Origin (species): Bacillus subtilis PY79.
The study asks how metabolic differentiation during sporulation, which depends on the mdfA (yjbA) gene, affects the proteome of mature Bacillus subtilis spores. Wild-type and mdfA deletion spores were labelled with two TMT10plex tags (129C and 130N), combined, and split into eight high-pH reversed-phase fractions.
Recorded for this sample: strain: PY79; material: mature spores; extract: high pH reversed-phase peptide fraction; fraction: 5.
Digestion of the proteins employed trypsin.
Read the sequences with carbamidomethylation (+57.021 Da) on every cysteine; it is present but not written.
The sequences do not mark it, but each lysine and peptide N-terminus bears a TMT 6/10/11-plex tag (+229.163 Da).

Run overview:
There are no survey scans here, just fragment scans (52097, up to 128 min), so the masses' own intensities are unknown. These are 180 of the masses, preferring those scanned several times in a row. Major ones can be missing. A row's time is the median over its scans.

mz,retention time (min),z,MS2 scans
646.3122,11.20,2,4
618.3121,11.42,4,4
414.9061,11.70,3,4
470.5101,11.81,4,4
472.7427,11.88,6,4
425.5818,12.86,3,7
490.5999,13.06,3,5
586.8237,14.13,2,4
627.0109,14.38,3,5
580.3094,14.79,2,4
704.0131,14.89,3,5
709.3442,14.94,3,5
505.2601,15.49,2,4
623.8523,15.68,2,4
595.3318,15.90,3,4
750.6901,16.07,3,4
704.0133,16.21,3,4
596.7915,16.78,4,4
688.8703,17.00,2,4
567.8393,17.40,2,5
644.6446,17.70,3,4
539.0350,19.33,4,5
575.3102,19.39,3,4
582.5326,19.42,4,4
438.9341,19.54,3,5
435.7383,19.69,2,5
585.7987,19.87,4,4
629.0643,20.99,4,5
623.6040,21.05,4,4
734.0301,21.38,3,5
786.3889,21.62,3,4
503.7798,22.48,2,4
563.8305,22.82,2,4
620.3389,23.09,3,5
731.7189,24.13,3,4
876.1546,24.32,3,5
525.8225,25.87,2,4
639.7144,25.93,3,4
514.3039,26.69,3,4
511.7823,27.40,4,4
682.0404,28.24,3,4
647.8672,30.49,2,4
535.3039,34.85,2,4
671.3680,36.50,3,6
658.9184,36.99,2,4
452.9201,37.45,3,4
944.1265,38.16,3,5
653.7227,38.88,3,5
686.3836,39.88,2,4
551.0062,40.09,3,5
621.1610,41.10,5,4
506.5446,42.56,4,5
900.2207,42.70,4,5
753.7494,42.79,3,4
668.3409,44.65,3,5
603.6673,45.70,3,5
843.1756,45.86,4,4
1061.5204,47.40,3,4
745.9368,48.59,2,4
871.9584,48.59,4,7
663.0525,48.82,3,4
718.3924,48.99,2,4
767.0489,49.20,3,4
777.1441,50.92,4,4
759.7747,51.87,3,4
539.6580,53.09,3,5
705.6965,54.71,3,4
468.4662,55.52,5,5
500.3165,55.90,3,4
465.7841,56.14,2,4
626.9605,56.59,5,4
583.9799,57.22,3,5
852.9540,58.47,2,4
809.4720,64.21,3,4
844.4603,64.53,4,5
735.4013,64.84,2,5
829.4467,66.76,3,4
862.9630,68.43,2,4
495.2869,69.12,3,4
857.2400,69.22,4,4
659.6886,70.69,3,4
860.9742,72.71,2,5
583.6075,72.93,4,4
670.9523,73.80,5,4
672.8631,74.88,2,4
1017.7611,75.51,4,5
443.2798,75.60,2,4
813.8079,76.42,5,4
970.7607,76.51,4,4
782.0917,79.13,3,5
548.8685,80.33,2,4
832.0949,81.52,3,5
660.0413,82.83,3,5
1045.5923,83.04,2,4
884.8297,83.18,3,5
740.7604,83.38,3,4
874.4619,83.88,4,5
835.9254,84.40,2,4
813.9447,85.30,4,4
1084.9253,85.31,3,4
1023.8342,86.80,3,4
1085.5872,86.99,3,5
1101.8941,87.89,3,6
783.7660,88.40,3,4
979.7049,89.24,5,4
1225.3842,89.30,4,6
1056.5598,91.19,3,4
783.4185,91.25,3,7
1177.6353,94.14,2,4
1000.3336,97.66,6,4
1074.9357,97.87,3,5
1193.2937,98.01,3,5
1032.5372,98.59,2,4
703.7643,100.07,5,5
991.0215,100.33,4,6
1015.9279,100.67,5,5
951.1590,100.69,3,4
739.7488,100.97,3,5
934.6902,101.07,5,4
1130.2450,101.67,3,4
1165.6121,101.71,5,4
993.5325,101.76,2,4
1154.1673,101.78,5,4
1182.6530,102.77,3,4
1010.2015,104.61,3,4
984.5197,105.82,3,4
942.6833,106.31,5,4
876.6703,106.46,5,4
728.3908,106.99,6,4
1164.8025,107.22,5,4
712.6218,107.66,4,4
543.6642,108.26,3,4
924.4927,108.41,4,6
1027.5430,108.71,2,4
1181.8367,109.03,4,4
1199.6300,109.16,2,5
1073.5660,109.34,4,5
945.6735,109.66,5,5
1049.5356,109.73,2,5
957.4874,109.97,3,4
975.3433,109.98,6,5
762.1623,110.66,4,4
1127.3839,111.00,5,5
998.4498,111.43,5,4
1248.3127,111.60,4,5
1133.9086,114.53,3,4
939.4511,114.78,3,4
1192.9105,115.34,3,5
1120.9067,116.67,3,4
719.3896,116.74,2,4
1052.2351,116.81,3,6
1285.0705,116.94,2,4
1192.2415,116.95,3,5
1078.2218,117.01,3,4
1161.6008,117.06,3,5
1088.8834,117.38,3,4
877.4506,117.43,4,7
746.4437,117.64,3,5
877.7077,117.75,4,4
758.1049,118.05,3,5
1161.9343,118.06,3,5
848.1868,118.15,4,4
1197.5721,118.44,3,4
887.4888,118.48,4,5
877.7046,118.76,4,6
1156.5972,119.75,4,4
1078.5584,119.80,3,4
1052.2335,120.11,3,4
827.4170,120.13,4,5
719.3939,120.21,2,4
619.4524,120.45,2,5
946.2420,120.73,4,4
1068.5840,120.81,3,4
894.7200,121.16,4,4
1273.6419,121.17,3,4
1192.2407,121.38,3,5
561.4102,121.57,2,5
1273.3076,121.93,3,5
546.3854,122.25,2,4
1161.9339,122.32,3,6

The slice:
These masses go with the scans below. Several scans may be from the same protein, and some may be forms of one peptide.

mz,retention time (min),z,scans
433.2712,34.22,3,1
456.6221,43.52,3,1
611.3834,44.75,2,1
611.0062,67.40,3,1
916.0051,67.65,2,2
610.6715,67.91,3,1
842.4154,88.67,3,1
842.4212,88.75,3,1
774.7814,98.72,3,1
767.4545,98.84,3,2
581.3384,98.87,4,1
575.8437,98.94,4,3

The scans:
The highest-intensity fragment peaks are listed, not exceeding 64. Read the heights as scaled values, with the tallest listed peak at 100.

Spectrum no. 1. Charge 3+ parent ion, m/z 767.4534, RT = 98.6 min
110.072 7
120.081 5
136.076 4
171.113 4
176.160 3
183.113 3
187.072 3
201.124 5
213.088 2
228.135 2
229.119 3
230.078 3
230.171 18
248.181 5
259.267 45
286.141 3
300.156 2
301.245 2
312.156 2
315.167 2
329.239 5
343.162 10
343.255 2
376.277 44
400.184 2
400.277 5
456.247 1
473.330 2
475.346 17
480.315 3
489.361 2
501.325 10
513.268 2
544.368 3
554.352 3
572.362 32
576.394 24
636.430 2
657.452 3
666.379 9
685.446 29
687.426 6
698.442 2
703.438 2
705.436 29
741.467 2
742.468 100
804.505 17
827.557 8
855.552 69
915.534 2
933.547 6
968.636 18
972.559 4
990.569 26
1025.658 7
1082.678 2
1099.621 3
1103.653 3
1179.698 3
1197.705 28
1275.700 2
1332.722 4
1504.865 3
Rank 1: VATAIGLLGGDIGEVETVK
Est. probability: 99%
Assignments: 171.113 = internal-IG | 183.113 = internal-TV-H2O | 187.072 = internal-GE | 201.124 = internal-TV | 228.135 = internal-LGG | 229.119 = internal-DI | 230.078 = internal-GGD | 230.171 = intact tag | 286.141 = internal-GDI | 300.156 = internal-IGE | 301.245 = a1 | 329.239 = b1 | 343.162 = internal-LGGD | 376.277 = y1 | 400.277 = b2 | 473.330 = a3 | 475.346 = y2 | 501.325 = b3 | 544.368 = a4 | 554.352 = b4-H2O | 572.362 = b4 | 576.394 = y3 | 657.452 = a5 | 685.446 = b5 | 687.426 = y4-H2O | 705.436 = y4 | 742.468 = b6 | 804.505 = y5 | 827.557 = a7 | 855.552 = b7 | 915.534 = y6-H2O | 933.547 = y6 | 968.636 = b8 | 972.559 = y7-H2O | 990.569 = y7 | 1025.658 = b9 | 1082.678 = b10 | 1103.653 = y8 | 1179.698 = b11-H2O | 1197.705 = b11 | 1275.700 = y10 | 1332.722 = y11

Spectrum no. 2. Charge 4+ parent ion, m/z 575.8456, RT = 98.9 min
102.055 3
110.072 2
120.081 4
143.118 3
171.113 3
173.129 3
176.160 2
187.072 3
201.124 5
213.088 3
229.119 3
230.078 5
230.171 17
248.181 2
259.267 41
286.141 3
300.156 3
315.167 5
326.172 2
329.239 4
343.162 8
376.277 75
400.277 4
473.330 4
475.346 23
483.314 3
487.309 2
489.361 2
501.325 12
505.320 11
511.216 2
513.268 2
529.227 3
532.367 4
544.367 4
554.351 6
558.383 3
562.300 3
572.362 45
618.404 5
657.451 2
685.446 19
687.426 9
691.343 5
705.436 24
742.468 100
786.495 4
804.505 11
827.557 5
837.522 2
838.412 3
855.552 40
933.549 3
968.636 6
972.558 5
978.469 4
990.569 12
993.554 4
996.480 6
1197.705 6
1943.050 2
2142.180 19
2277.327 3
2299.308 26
Same neutral mass as scan 1, at another charge and at about the same time. Recurring here: scan 1's b8, b11, y1, y2, y4, y5, y6 and y7.
Rank 1: VATAIGLLGGDIGEVETVK
Est. probability: 90%
Assignments: 102.055 = imm E | 143.118 = internal-IG-CO | 171.113 = internal-IG | 173.129 = internal-TV-CO | 187.072 = internal-GE | 201.124 = internal-TV | 229.119 = internal-DI | 230.078 = internal-GGD | 230.171 = intact tag | 286.141 = internal-GDI | 300.156 = internal-IGE | 329.239 = b1 | 343.162 = internal-LGGD | 376.277 = y1 | 400.277 = b2 | 473.330 = a3 | 475.346 = y2 | 483.314 = b3-H2O | 501.325 = b3 | 544.367 = a4 | 554.351 = b4-H2O | 558.383 = y3-H2O | 572.362 = b4 | 657.451 = a5 | 685.446 = b5 | 687.426 = y4-H2O | 705.436 = y4 | 742.468 = b6 | 786.495 = y5-H2O | 804.505 = y5 | 827.557 = a7 | 855.552 = b7 | 933.549 = y6 | 968.636 = b8 | 972.558 = y7-H2O | 990.569 = y7 | 1197.705 = b11

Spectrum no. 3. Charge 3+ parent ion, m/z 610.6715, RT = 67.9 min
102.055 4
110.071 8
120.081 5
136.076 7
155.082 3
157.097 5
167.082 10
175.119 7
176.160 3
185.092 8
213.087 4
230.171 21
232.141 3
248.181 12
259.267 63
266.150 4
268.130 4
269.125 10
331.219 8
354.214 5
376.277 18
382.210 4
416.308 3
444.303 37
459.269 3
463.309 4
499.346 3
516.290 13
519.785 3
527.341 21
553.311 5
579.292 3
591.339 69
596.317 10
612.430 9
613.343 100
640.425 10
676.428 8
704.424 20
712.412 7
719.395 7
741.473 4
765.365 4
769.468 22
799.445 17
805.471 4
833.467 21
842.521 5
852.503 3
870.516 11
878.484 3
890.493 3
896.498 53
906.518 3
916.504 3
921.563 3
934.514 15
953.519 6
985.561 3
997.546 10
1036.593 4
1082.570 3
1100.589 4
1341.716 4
Rank 1: TLM(+15.99)IETPSVPGNLGR
Est. probability: 99%
Assignments: 102.055 = imm E | 155.082 = internal-PG | 157.097 = internal-PS-CO | 167.082 = internal-PS-H2O | 175.119 = y1 | 185.092 = internal-PS | 230.171 = intact tag | 232.141 = y2 | 269.125 = internal-PGN | 331.219 = b1 | 382.210 = internal-PGNL | 416.308 = a2 | 444.303 = b2 | 459.269 = y4 | 516.290 = y5 | 527.341 = b3-CH4SO | 591.339 = b3 | 596.317 = y6-NH3 | 613.343 = y6 | 640.425 = b4-CH4SO | 676.428 = a4 | 704.424 = b4 | 712.412 = y7 | 769.468 = b5-CH4SO | 799.445 = y8 | 805.471 = a5 | 833.467 = b5 | 870.516 = b6-CH4SO | 878.484 = y9-H2O | 896.498 = y9 | 906.518 = a6 | 916.504 = b6-H2O | 934.514 = b6 | 997.546 = y10 | 1100.589 = b8-H2O

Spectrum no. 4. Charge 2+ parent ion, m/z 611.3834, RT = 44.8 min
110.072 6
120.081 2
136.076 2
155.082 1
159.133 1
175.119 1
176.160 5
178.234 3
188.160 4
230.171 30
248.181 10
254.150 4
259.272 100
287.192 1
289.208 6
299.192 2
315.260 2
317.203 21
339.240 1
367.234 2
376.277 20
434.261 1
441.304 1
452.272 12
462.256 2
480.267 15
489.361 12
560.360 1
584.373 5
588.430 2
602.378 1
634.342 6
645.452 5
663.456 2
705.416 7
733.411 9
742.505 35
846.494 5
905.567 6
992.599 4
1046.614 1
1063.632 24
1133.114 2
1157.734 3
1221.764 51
Rank 1: SYPGVIK
Est. probability: 99%
Assignments: 136.076 = imm Y | 230.171 = intact tag | 254.150 = internal-PGV | 289.208 = a1 | 317.203 = b1 | 367.234 = internal-PGVI | 376.277 = y1 | 452.272 = a2 | 462.256 = b2-H2O | 480.267 = b2 | 489.361 = y2 | 588.430 = y3 | 602.378 = p-H2O++ | 634.342 = b4 | 645.452 = y4 | 705.416 = a5 | 733.411 = b5 | 742.505 = y5 | 846.494 = b6 | 905.567 = y6 | 1221.764 = p

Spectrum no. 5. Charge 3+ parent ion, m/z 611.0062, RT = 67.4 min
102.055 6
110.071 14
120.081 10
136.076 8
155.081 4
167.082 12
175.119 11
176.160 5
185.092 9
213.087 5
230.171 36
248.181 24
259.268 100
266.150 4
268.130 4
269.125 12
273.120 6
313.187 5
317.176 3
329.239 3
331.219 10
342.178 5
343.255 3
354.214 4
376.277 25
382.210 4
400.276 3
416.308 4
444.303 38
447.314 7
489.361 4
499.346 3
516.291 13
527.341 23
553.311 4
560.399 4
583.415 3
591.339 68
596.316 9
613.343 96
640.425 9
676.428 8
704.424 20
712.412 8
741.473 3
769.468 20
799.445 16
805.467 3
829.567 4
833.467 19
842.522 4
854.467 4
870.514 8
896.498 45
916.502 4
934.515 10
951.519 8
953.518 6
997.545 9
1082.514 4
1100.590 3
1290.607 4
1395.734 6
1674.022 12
Rank 1: TLM(+15.99)IETPSVPGNLGR selected as M+1
Est. probability: 99%
Assignments: 102.055 = imm E | 155.081 = internal-PG | 167.082 = internal-PS-H2O | 175.119 = y1 | 185.092 = internal-PS | 230.171 = intact tag | 269.125 = internal-PGN | 331.219 = b1 | 342.178 = internal-GNLG | 382.210 = internal-PGNL | 416.308 = a2 | 444.303 = b2 | 516.291 = y5 | 527.341 = b3-CH4SO | 591.339 = b3 | 596.316 = y6-NH3 | 613.343 = y6 | 640.425 = b4-CH4SO | 676.428 = a4 | 704.424 = b4 | 712.412 = y7 | 769.468 = b5-CH4SO | 799.445 = y8 | 805.467 = a5 | 833.467 = b5 | 870.514 = b6-CH4SO | 896.498 = y9 | 916.502 = b6-H2O | 934.515 = b6 | 997.545 = y10 | 1100.590 = b8-H2O

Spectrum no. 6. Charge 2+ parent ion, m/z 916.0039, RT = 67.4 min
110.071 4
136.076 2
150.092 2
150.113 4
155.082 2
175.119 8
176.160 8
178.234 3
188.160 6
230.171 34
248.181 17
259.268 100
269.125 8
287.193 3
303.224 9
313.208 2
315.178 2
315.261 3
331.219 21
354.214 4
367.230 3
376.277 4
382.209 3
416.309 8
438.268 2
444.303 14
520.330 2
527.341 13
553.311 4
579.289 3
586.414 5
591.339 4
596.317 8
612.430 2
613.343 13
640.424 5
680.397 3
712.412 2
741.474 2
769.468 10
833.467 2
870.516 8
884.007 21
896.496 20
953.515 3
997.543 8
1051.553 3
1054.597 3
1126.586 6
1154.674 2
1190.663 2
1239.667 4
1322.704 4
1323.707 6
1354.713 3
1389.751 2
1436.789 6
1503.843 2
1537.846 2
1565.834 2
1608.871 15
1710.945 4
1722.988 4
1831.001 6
Rank 1: TLM(+15.99)IETPSVPGNLGR selected as M+1
Est. probability: 99%
Assignments: 175.119 = y1 | 230.171 = intact tag | 269.125 = internal-PGN | 303.224 = a1 | 331.219 = b1 | 382.209 = internal-PGNL | 416.309 = a2 | 444.303 = b2 | 527.341 = b3-CH4SO | 591.339 = b3 | 596.317 = y6-NH3 | 613.343 = y6 | 640.424 = b4-CH4SO | 712.412 = y7 | 769.468 = b5-CH4SO | 833.467 = b5 | 870.516 = b6-CH4SO | 896.496 = y9 | 997.543 = y10 | 1054.597 = b8-CH4SO | 1126.586 = y11 | 1239.667 = y12 | 1322.704 = y13-CH4SO | 1323.707 = y13-CH4SO isotope

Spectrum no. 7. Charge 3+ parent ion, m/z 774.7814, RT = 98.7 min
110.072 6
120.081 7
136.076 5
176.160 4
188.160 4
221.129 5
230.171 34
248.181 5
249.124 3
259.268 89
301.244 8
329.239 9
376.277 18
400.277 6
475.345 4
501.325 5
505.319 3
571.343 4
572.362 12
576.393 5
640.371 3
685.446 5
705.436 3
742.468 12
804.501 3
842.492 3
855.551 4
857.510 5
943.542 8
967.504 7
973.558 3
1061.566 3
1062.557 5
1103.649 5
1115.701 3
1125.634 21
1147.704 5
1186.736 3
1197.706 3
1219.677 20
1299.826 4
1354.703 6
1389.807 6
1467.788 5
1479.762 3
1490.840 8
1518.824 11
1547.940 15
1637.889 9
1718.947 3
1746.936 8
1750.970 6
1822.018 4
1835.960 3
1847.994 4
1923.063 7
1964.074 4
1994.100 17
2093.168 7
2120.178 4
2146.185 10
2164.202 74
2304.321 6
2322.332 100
Against scan 2, this peptide measures about 21.97 Da heavier. Shared peaks include that scan's b4, b5, b6, b7, y1, y2, y4 and y5. Moved by the same mass: that scan's b11 to 1219.677.
Rank 1: VATAIGLLGGDIGEVETVK and a sodium ion in place of a proton (+21.982 Da), position not fixed by the fragments
Est. probability: 90%
Assignments: 230.171 = intact tag | 301.244 = a1 | 329.239 = b1 | 376.277 = y1 | 400.277 = b2 | 475.345 = y2 | 501.325 = b3 | 572.362 = b4 | 576.393 = y3 | 685.446 = b5 | 705.436 = y4 | 742.468 = b6 | 804.501 = y5 | 855.551 = b7 | 1103.649 = y8 | 1219.677 = b11 | 1354.703 = y11 | 1467.788 = y12 | 1490.840 = a14 | 1518.824 = b14 | 1637.889 = y14 | 1718.947 = a16 | 1746.936 = b16 | 1750.970 = y15 | 1822.018 = y16 | 1847.994 = b17 | 1923.063 = y17 | 1994.100 = y18 | 2322.332 = p

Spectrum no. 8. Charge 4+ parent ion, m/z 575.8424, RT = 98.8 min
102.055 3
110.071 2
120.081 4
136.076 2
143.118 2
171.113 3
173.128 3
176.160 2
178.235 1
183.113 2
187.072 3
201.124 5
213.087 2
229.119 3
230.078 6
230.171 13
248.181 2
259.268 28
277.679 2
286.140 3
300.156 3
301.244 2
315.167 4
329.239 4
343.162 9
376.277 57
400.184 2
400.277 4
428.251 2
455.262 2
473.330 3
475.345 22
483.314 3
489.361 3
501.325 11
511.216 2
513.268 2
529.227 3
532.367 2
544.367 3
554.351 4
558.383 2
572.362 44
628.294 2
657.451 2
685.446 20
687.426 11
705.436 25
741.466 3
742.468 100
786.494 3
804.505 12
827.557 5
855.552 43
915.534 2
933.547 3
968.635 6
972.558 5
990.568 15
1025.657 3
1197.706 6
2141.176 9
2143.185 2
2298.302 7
Same neutral mass as scan 1, in a different charge state and at about the same time. The peaks in common include scan 1's b9, b11, y1, y2, y4, y5, y6 and y7.
Rank 1: VATAIGLLGGDIGEVETVK
Est. probability: 99%
Assignments: 102.055 = imm E | 143.118 = internal-IG-CO | 171.113 = internal-IG | 173.128 = internal-TV-CO | 183.113 = internal-TV-H2O | 187.072 = internal-GE | 201.124 = internal-TV | 229.119 = internal-DI | 230.078 = internal-GGD | 230.171 = intact tag | 286.140 = internal-GDI | 300.156 = internal-IGE | 301.244 = a1 | 329.239 = b1 | 343.162 = internal-LGGD | 376.277 = y1 | 400.277 = b2 | 473.330 = a3 | 475.345 = y2 | 483.314 = b3-H2O | 501.325 = b3 | 544.367 = a4 | 554.351 = b4-H2O | 558.383 = y3-H2O | 572.362 = b4 | 657.451 = a5 | 685.446 = b5 | 687.426 = y4-H2O | 705.436 = y4 | 742.468 = b6 | 786.494 = y5-H2O | 804.505 = y5 | 827.557 = a7 | 855.552 = b7 | 915.534 = y6-H2O | 933.547 = y6 | 968.635 = b8 | 972.558 = y7-H2O | 990.568 = y7 | 1025.657 = b9 | 1197.706 = b11

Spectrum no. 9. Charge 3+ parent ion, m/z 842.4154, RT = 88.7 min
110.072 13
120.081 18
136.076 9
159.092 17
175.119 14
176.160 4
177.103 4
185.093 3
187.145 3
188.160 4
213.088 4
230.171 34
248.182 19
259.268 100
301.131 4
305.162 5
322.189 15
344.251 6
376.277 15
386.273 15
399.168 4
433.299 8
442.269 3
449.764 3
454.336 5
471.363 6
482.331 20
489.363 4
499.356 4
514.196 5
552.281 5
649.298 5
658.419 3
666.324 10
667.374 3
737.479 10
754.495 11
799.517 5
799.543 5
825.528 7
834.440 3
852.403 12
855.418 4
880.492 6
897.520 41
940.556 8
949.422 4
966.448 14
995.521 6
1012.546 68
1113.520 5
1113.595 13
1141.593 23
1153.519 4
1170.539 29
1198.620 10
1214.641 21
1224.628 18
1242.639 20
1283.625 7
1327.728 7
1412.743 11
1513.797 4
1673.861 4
Rank 1: RIPWDDETIGFNWNTEFR
Est. probability: 99%
Assignments: 120.081 = imm F | 159.092 = imm W | 175.119 = y1 | 230.171 = intact tag | 301.131 = internal-NW | 305.162 = y2-NH3 | 322.189 = y2 | 386.273 = b1 | 399.168 = internal-PWD | 471.363 = a2 | 482.331 = b2-NH3 | 499.356 = b2 | 514.196 = internal-PWDD | 552.281 = y4 | 649.298 = y5-NH3 | 666.324 = y5 | 852.403 = y6 | 880.492 = b5-NH3 | 897.520 = b5 | 949.422 = y7-NH3 | 966.448 = y7 | 995.521 = b6-NH3 | 1012.546 = b6 | 1113.520 = y8 | 1113.595 = a7 | 1141.593 = b7 | 1153.519 = y9-NH3 | 1170.539 = y9 | 1214.641 = a8 | 1224.628 = b8-H2O | 1242.639 = b8 | 1283.625 = y10 | 1412.743 = b10 | 1673.861 = b12

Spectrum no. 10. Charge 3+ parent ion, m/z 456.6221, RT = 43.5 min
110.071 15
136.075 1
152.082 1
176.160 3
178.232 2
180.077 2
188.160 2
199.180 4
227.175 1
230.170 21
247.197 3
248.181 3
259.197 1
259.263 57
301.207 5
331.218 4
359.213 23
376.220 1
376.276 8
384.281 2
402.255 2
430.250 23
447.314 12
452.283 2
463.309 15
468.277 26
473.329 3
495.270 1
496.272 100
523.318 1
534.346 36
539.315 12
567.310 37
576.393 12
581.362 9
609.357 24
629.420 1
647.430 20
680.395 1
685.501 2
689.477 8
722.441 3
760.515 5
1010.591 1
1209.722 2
Rank 1: EAHLALQK
Est. probability: 65%
Next best: another sequence or form [35%]
Assignments: 110.071 = imm H | 230.170 = intact tag | 331.218 = a1 | 359.213 = b1 | 376.220 = b5++ | 376.276 = y1 | 402.255 = a2 | 430.250 = b2 | 539.315 = a3 | 567.310 = b3 | 680.395 = b4

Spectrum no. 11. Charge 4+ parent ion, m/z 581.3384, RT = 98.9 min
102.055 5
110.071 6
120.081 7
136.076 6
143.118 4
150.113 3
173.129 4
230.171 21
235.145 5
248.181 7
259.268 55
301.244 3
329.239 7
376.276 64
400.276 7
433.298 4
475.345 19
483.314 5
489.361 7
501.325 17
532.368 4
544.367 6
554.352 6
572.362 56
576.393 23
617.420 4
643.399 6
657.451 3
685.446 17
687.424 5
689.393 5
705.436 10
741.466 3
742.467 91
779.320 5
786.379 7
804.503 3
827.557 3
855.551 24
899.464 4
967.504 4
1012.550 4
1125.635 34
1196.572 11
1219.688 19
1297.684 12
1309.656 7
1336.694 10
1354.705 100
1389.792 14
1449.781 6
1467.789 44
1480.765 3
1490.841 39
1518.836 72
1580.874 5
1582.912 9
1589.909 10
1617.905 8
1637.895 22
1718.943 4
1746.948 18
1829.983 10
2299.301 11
Same neutral mass as scan 7, at another charge and at about the same time. A modification may sit on another residue here, which would move the fragments between the two sites. Shared peaks include scan 7's y1, y2, y3, y4, y5, y11, y12 and y14.
Rank 1: VATAIGLLGGDIGEVETVK, carrying a sodium ion in place of a proton (+21.982 Da) at an undetermined site
Est. probability: 90%
Assignments: 102.055 = imm E | 230.171 = intact tag | 301.244 = a1 | 329.239 = b1 | 376.276 = y1 | 400.276 = b2 | 475.345 = y2 | 483.314 = b3-H2O | 501.325 = b3 | 544.367 = a4 | 554.352 = b4-H2O | 572.362 = b4 | 576.393 = y3 | 657.451 = a5 | 685.446 = b5 | 687.424 = y4-H2O | 705.436 = y4 | 742.467 = b6 | 804.503 = y5 | 827.557 = a7 | 855.551 = b7 | 1012.550 = y7 | 1125.635 = y8 | 1297.684 = y10 | 1336.694 = y11-H2O | 1354.705 = y11 | 1449.781 = y12-H2O | 1467.789 = y12 | 1490.841 = a14 | 1518.836 = b14 | 1580.874 = y13 | 1589.909 = a15 | 1617.905 = b15 | 1637.895 = y14 | 1718.943 = a16 | 1746.948 = b16 | 1829.983 = b17-H2O

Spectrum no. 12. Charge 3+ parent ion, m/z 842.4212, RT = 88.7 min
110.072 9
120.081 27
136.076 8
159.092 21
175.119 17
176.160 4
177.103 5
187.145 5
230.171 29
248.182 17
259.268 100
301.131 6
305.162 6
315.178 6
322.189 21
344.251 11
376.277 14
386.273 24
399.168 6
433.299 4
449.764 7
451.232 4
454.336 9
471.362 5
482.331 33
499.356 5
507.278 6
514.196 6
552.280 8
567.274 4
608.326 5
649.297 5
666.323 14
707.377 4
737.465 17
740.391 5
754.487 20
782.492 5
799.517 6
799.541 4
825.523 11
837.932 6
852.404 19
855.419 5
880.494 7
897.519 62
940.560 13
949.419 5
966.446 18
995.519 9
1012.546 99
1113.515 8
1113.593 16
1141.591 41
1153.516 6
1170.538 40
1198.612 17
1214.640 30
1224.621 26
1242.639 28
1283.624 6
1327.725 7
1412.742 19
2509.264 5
Same precursor as scan 9 and at about the same time. The peaks in common include scan 9's y2, y4, y5, y6, y7, y8, y9 and y10.
Rank 1: RIPWDDETIGFNWNTEFR
Est. probability: 99%
Assignments: 120.081 = imm F | 159.092 = imm W | 175.119 = y1 | 230.171 = intact tag | 301.131 = internal-NW | 305.162 = y2-NH3 | 322.189 = y2 | 386.273 = b1 | 399.168 = internal-PWD | 451.232 = y3 | 471.362 = a2 | 482.331 = b2-NH3 | 499.356 = b2 | 514.196 = internal-PWDD | 552.280 = y4 | 649.297 = y5-NH3 | 666.323 = y5 | 782.492 = b4 | 852.404 = y6 | 880.494 = b5-NH3 | 897.519 = b5 | 949.419 = y7-NH3 | 966.446 = y7 | 995.519 = b6-NH3 | 1012.546 = b6 | 1113.515 = y8 | 1113.593 = a7 | 1141.591 = b7 | 1153.516 = y9-NH3 | 1170.538 = y9 | 1214.640 = a8 | 1224.621 = b8-H2O | 1242.639 = b8 | 1283.624 = y10 | 1412.742 = b10

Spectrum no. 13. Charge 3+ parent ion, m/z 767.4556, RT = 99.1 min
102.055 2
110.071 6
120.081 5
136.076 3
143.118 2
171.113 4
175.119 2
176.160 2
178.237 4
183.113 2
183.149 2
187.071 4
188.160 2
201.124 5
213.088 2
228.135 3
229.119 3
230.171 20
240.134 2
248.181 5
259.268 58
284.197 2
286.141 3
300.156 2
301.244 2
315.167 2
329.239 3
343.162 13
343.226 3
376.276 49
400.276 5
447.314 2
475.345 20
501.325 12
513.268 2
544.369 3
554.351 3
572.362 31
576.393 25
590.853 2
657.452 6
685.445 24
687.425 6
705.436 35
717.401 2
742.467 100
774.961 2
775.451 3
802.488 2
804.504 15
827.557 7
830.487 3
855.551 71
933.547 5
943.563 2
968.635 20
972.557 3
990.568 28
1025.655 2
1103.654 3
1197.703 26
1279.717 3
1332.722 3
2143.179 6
The same neutral mass as scan 8, in a different charge state and at about the same time. The peaks in common include that scan's b9, b11, y1, y2, y4, y5, y6 and y7.
Rank 1: VATAIGLLGGDIGEVETVK
Est. probability: 99%
Assignments: 102.055 = imm E | 143.118 = internal-IG-CO | 171.113 = internal-IG | 183.113 = internal-TV-H2O | 187.071 = internal-GE | 201.124 = internal-TV | 228.135 = internal-LGG | 229.119 = internal-DI | 230.171 = intact tag | 284.197 = internal-IGL | 286.141 = internal-GDI | 300.156 = internal-IGE | 301.244 = a1 | 329.239 = b1 | 343.162 = internal-LGGD | 376.276 = y1 | 400.276 = b2 | 475.345 = y2 | 501.325 = b3 | 544.369 = a4 | 554.351 = b4-H2O | 572.362 = b4 | 576.393 = y3 | 657.452 = a5 | 685.445 = b5 | 687.425 = y4-H2O | 705.436 = y4 | 742.467 = b6 | 804.504 = y5 | 827.557 = a7 | 855.551 = b7 | 933.547 = y6 | 968.635 = b8 | 972.557 = y7-H2O | 990.568 = y7 | 1025.655 = b9 | 1103.654 = y8 | 1197.703 = b11 | 1332.722 = y11

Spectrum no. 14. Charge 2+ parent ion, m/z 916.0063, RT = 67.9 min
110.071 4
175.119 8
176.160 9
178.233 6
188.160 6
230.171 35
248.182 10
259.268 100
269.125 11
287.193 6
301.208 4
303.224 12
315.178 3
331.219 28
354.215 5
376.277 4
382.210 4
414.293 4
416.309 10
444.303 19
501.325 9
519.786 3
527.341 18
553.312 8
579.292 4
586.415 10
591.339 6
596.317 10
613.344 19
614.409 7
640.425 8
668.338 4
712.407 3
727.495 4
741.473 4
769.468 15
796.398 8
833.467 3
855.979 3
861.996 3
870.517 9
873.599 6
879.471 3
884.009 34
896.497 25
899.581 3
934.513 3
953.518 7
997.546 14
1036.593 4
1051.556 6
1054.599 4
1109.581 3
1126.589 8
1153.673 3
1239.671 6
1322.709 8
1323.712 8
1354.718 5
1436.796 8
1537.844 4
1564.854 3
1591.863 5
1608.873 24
Rank 1: TLM(+15.99)IETPSVPGNLGR selected as M+1
Est. probability: 99%
Assignments: 175.119 = y1 | 230.171 = intact tag | 269.125 = internal-PGN | 303.224 = a1 | 331.219 = b1 | 382.210 = internal-PGNL | 416.309 = a2 | 444.303 = b2 | 527.341 = b3-CH4SO | 591.339 = b3 | 596.317 = y6-NH3 | 613.344 = y6 | 640.425 = b4-CH4SO | 712.407 = y7 | 769.468 = b5-CH4SO | 833.467 = b5 | 870.517 = b6-CH4SO | 879.471 = y9-NH3 | 896.497 = y9 | 934.513 = b6 | 997.546 = y10 | 1054.599 = b8-CH4SO | 1126.589 = y11 | 1153.673 = b9-CH4SO | 1239.671 = y12 | 1322.709 = y13-CH4SO | 1323.712 = y13-CH4SO isotope

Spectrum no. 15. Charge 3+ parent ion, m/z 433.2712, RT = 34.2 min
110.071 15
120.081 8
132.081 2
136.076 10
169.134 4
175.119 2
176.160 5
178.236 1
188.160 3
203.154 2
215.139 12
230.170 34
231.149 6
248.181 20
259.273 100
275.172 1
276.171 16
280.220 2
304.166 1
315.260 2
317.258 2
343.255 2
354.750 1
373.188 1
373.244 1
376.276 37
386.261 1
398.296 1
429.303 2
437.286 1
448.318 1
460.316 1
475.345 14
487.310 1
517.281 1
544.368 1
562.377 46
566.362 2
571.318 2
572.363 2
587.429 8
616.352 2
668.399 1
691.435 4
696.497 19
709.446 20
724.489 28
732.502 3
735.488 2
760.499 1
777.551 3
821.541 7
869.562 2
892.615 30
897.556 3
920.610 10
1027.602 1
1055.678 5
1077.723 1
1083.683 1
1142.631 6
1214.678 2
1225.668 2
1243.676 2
Rank 1: KHPVYPV
Est. probability: 95%
Assignments: 110.071 = imm H | 136.076 = imm Y | 215.139 = y2 | 230.170 = intact tag | 587.429 = b1 | 696.497 = a2 | 724.489 = b2 | 821.541 = b3 | 892.615 = a4 | 920.610 = b4 | 1055.678 = a5 | 1083.683 = b5

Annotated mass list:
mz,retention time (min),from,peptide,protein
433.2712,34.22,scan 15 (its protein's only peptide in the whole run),KHPVYPV,yngE (rests on one peptide)
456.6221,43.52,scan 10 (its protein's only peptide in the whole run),EAHLALQK (uncertain),"mpsB, if the peptide is right (rests on one peptide)"
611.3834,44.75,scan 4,SYPGVIK,spsL
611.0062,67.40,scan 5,TLM(+15.99)IETPSVPGNLGR selected as M+1,mleA
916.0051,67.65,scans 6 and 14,TLM(+15.99)IETPSVPGNLGR selected as M+1,mleA
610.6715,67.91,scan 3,TLM(+15.99)IETPSVPGNLGR,mleA
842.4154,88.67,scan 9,RIPWDDETIGFNWNTEFR,spsL
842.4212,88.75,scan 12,RIPWDDETIGFNWNTEFR,spsL
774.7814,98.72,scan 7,VATAIGLLGGDIGEVETVK + a sodium ion in place of a proton (+21.982 Da) (site open),mleA
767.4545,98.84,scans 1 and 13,VATAIGLLGGDIGEVETVK,mleA
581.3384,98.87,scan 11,VATAIGLLGGDIGEVETVK with a sodium ion in place of a proton (+21.982 Da); the site is not settled,mleA
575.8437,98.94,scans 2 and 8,VATAIGLLGGDIGEVETVK,mleA

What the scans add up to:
- Scans 1, 2, 3, 5, 6, 7, 8, 11, 13 and 14: 2 peptides of NAD-dependent malic enzyme 1 (mleA, P54572). These scans cover residues 9-42 of its 439 residues.
- Scans 4, 9 and 12: 2 peptides of Spore coat polysaccharide biosynthesis protein SpsL (spsL, Q7WY56). These scans cover residues 42-48 and 134-151 of its 151 residues.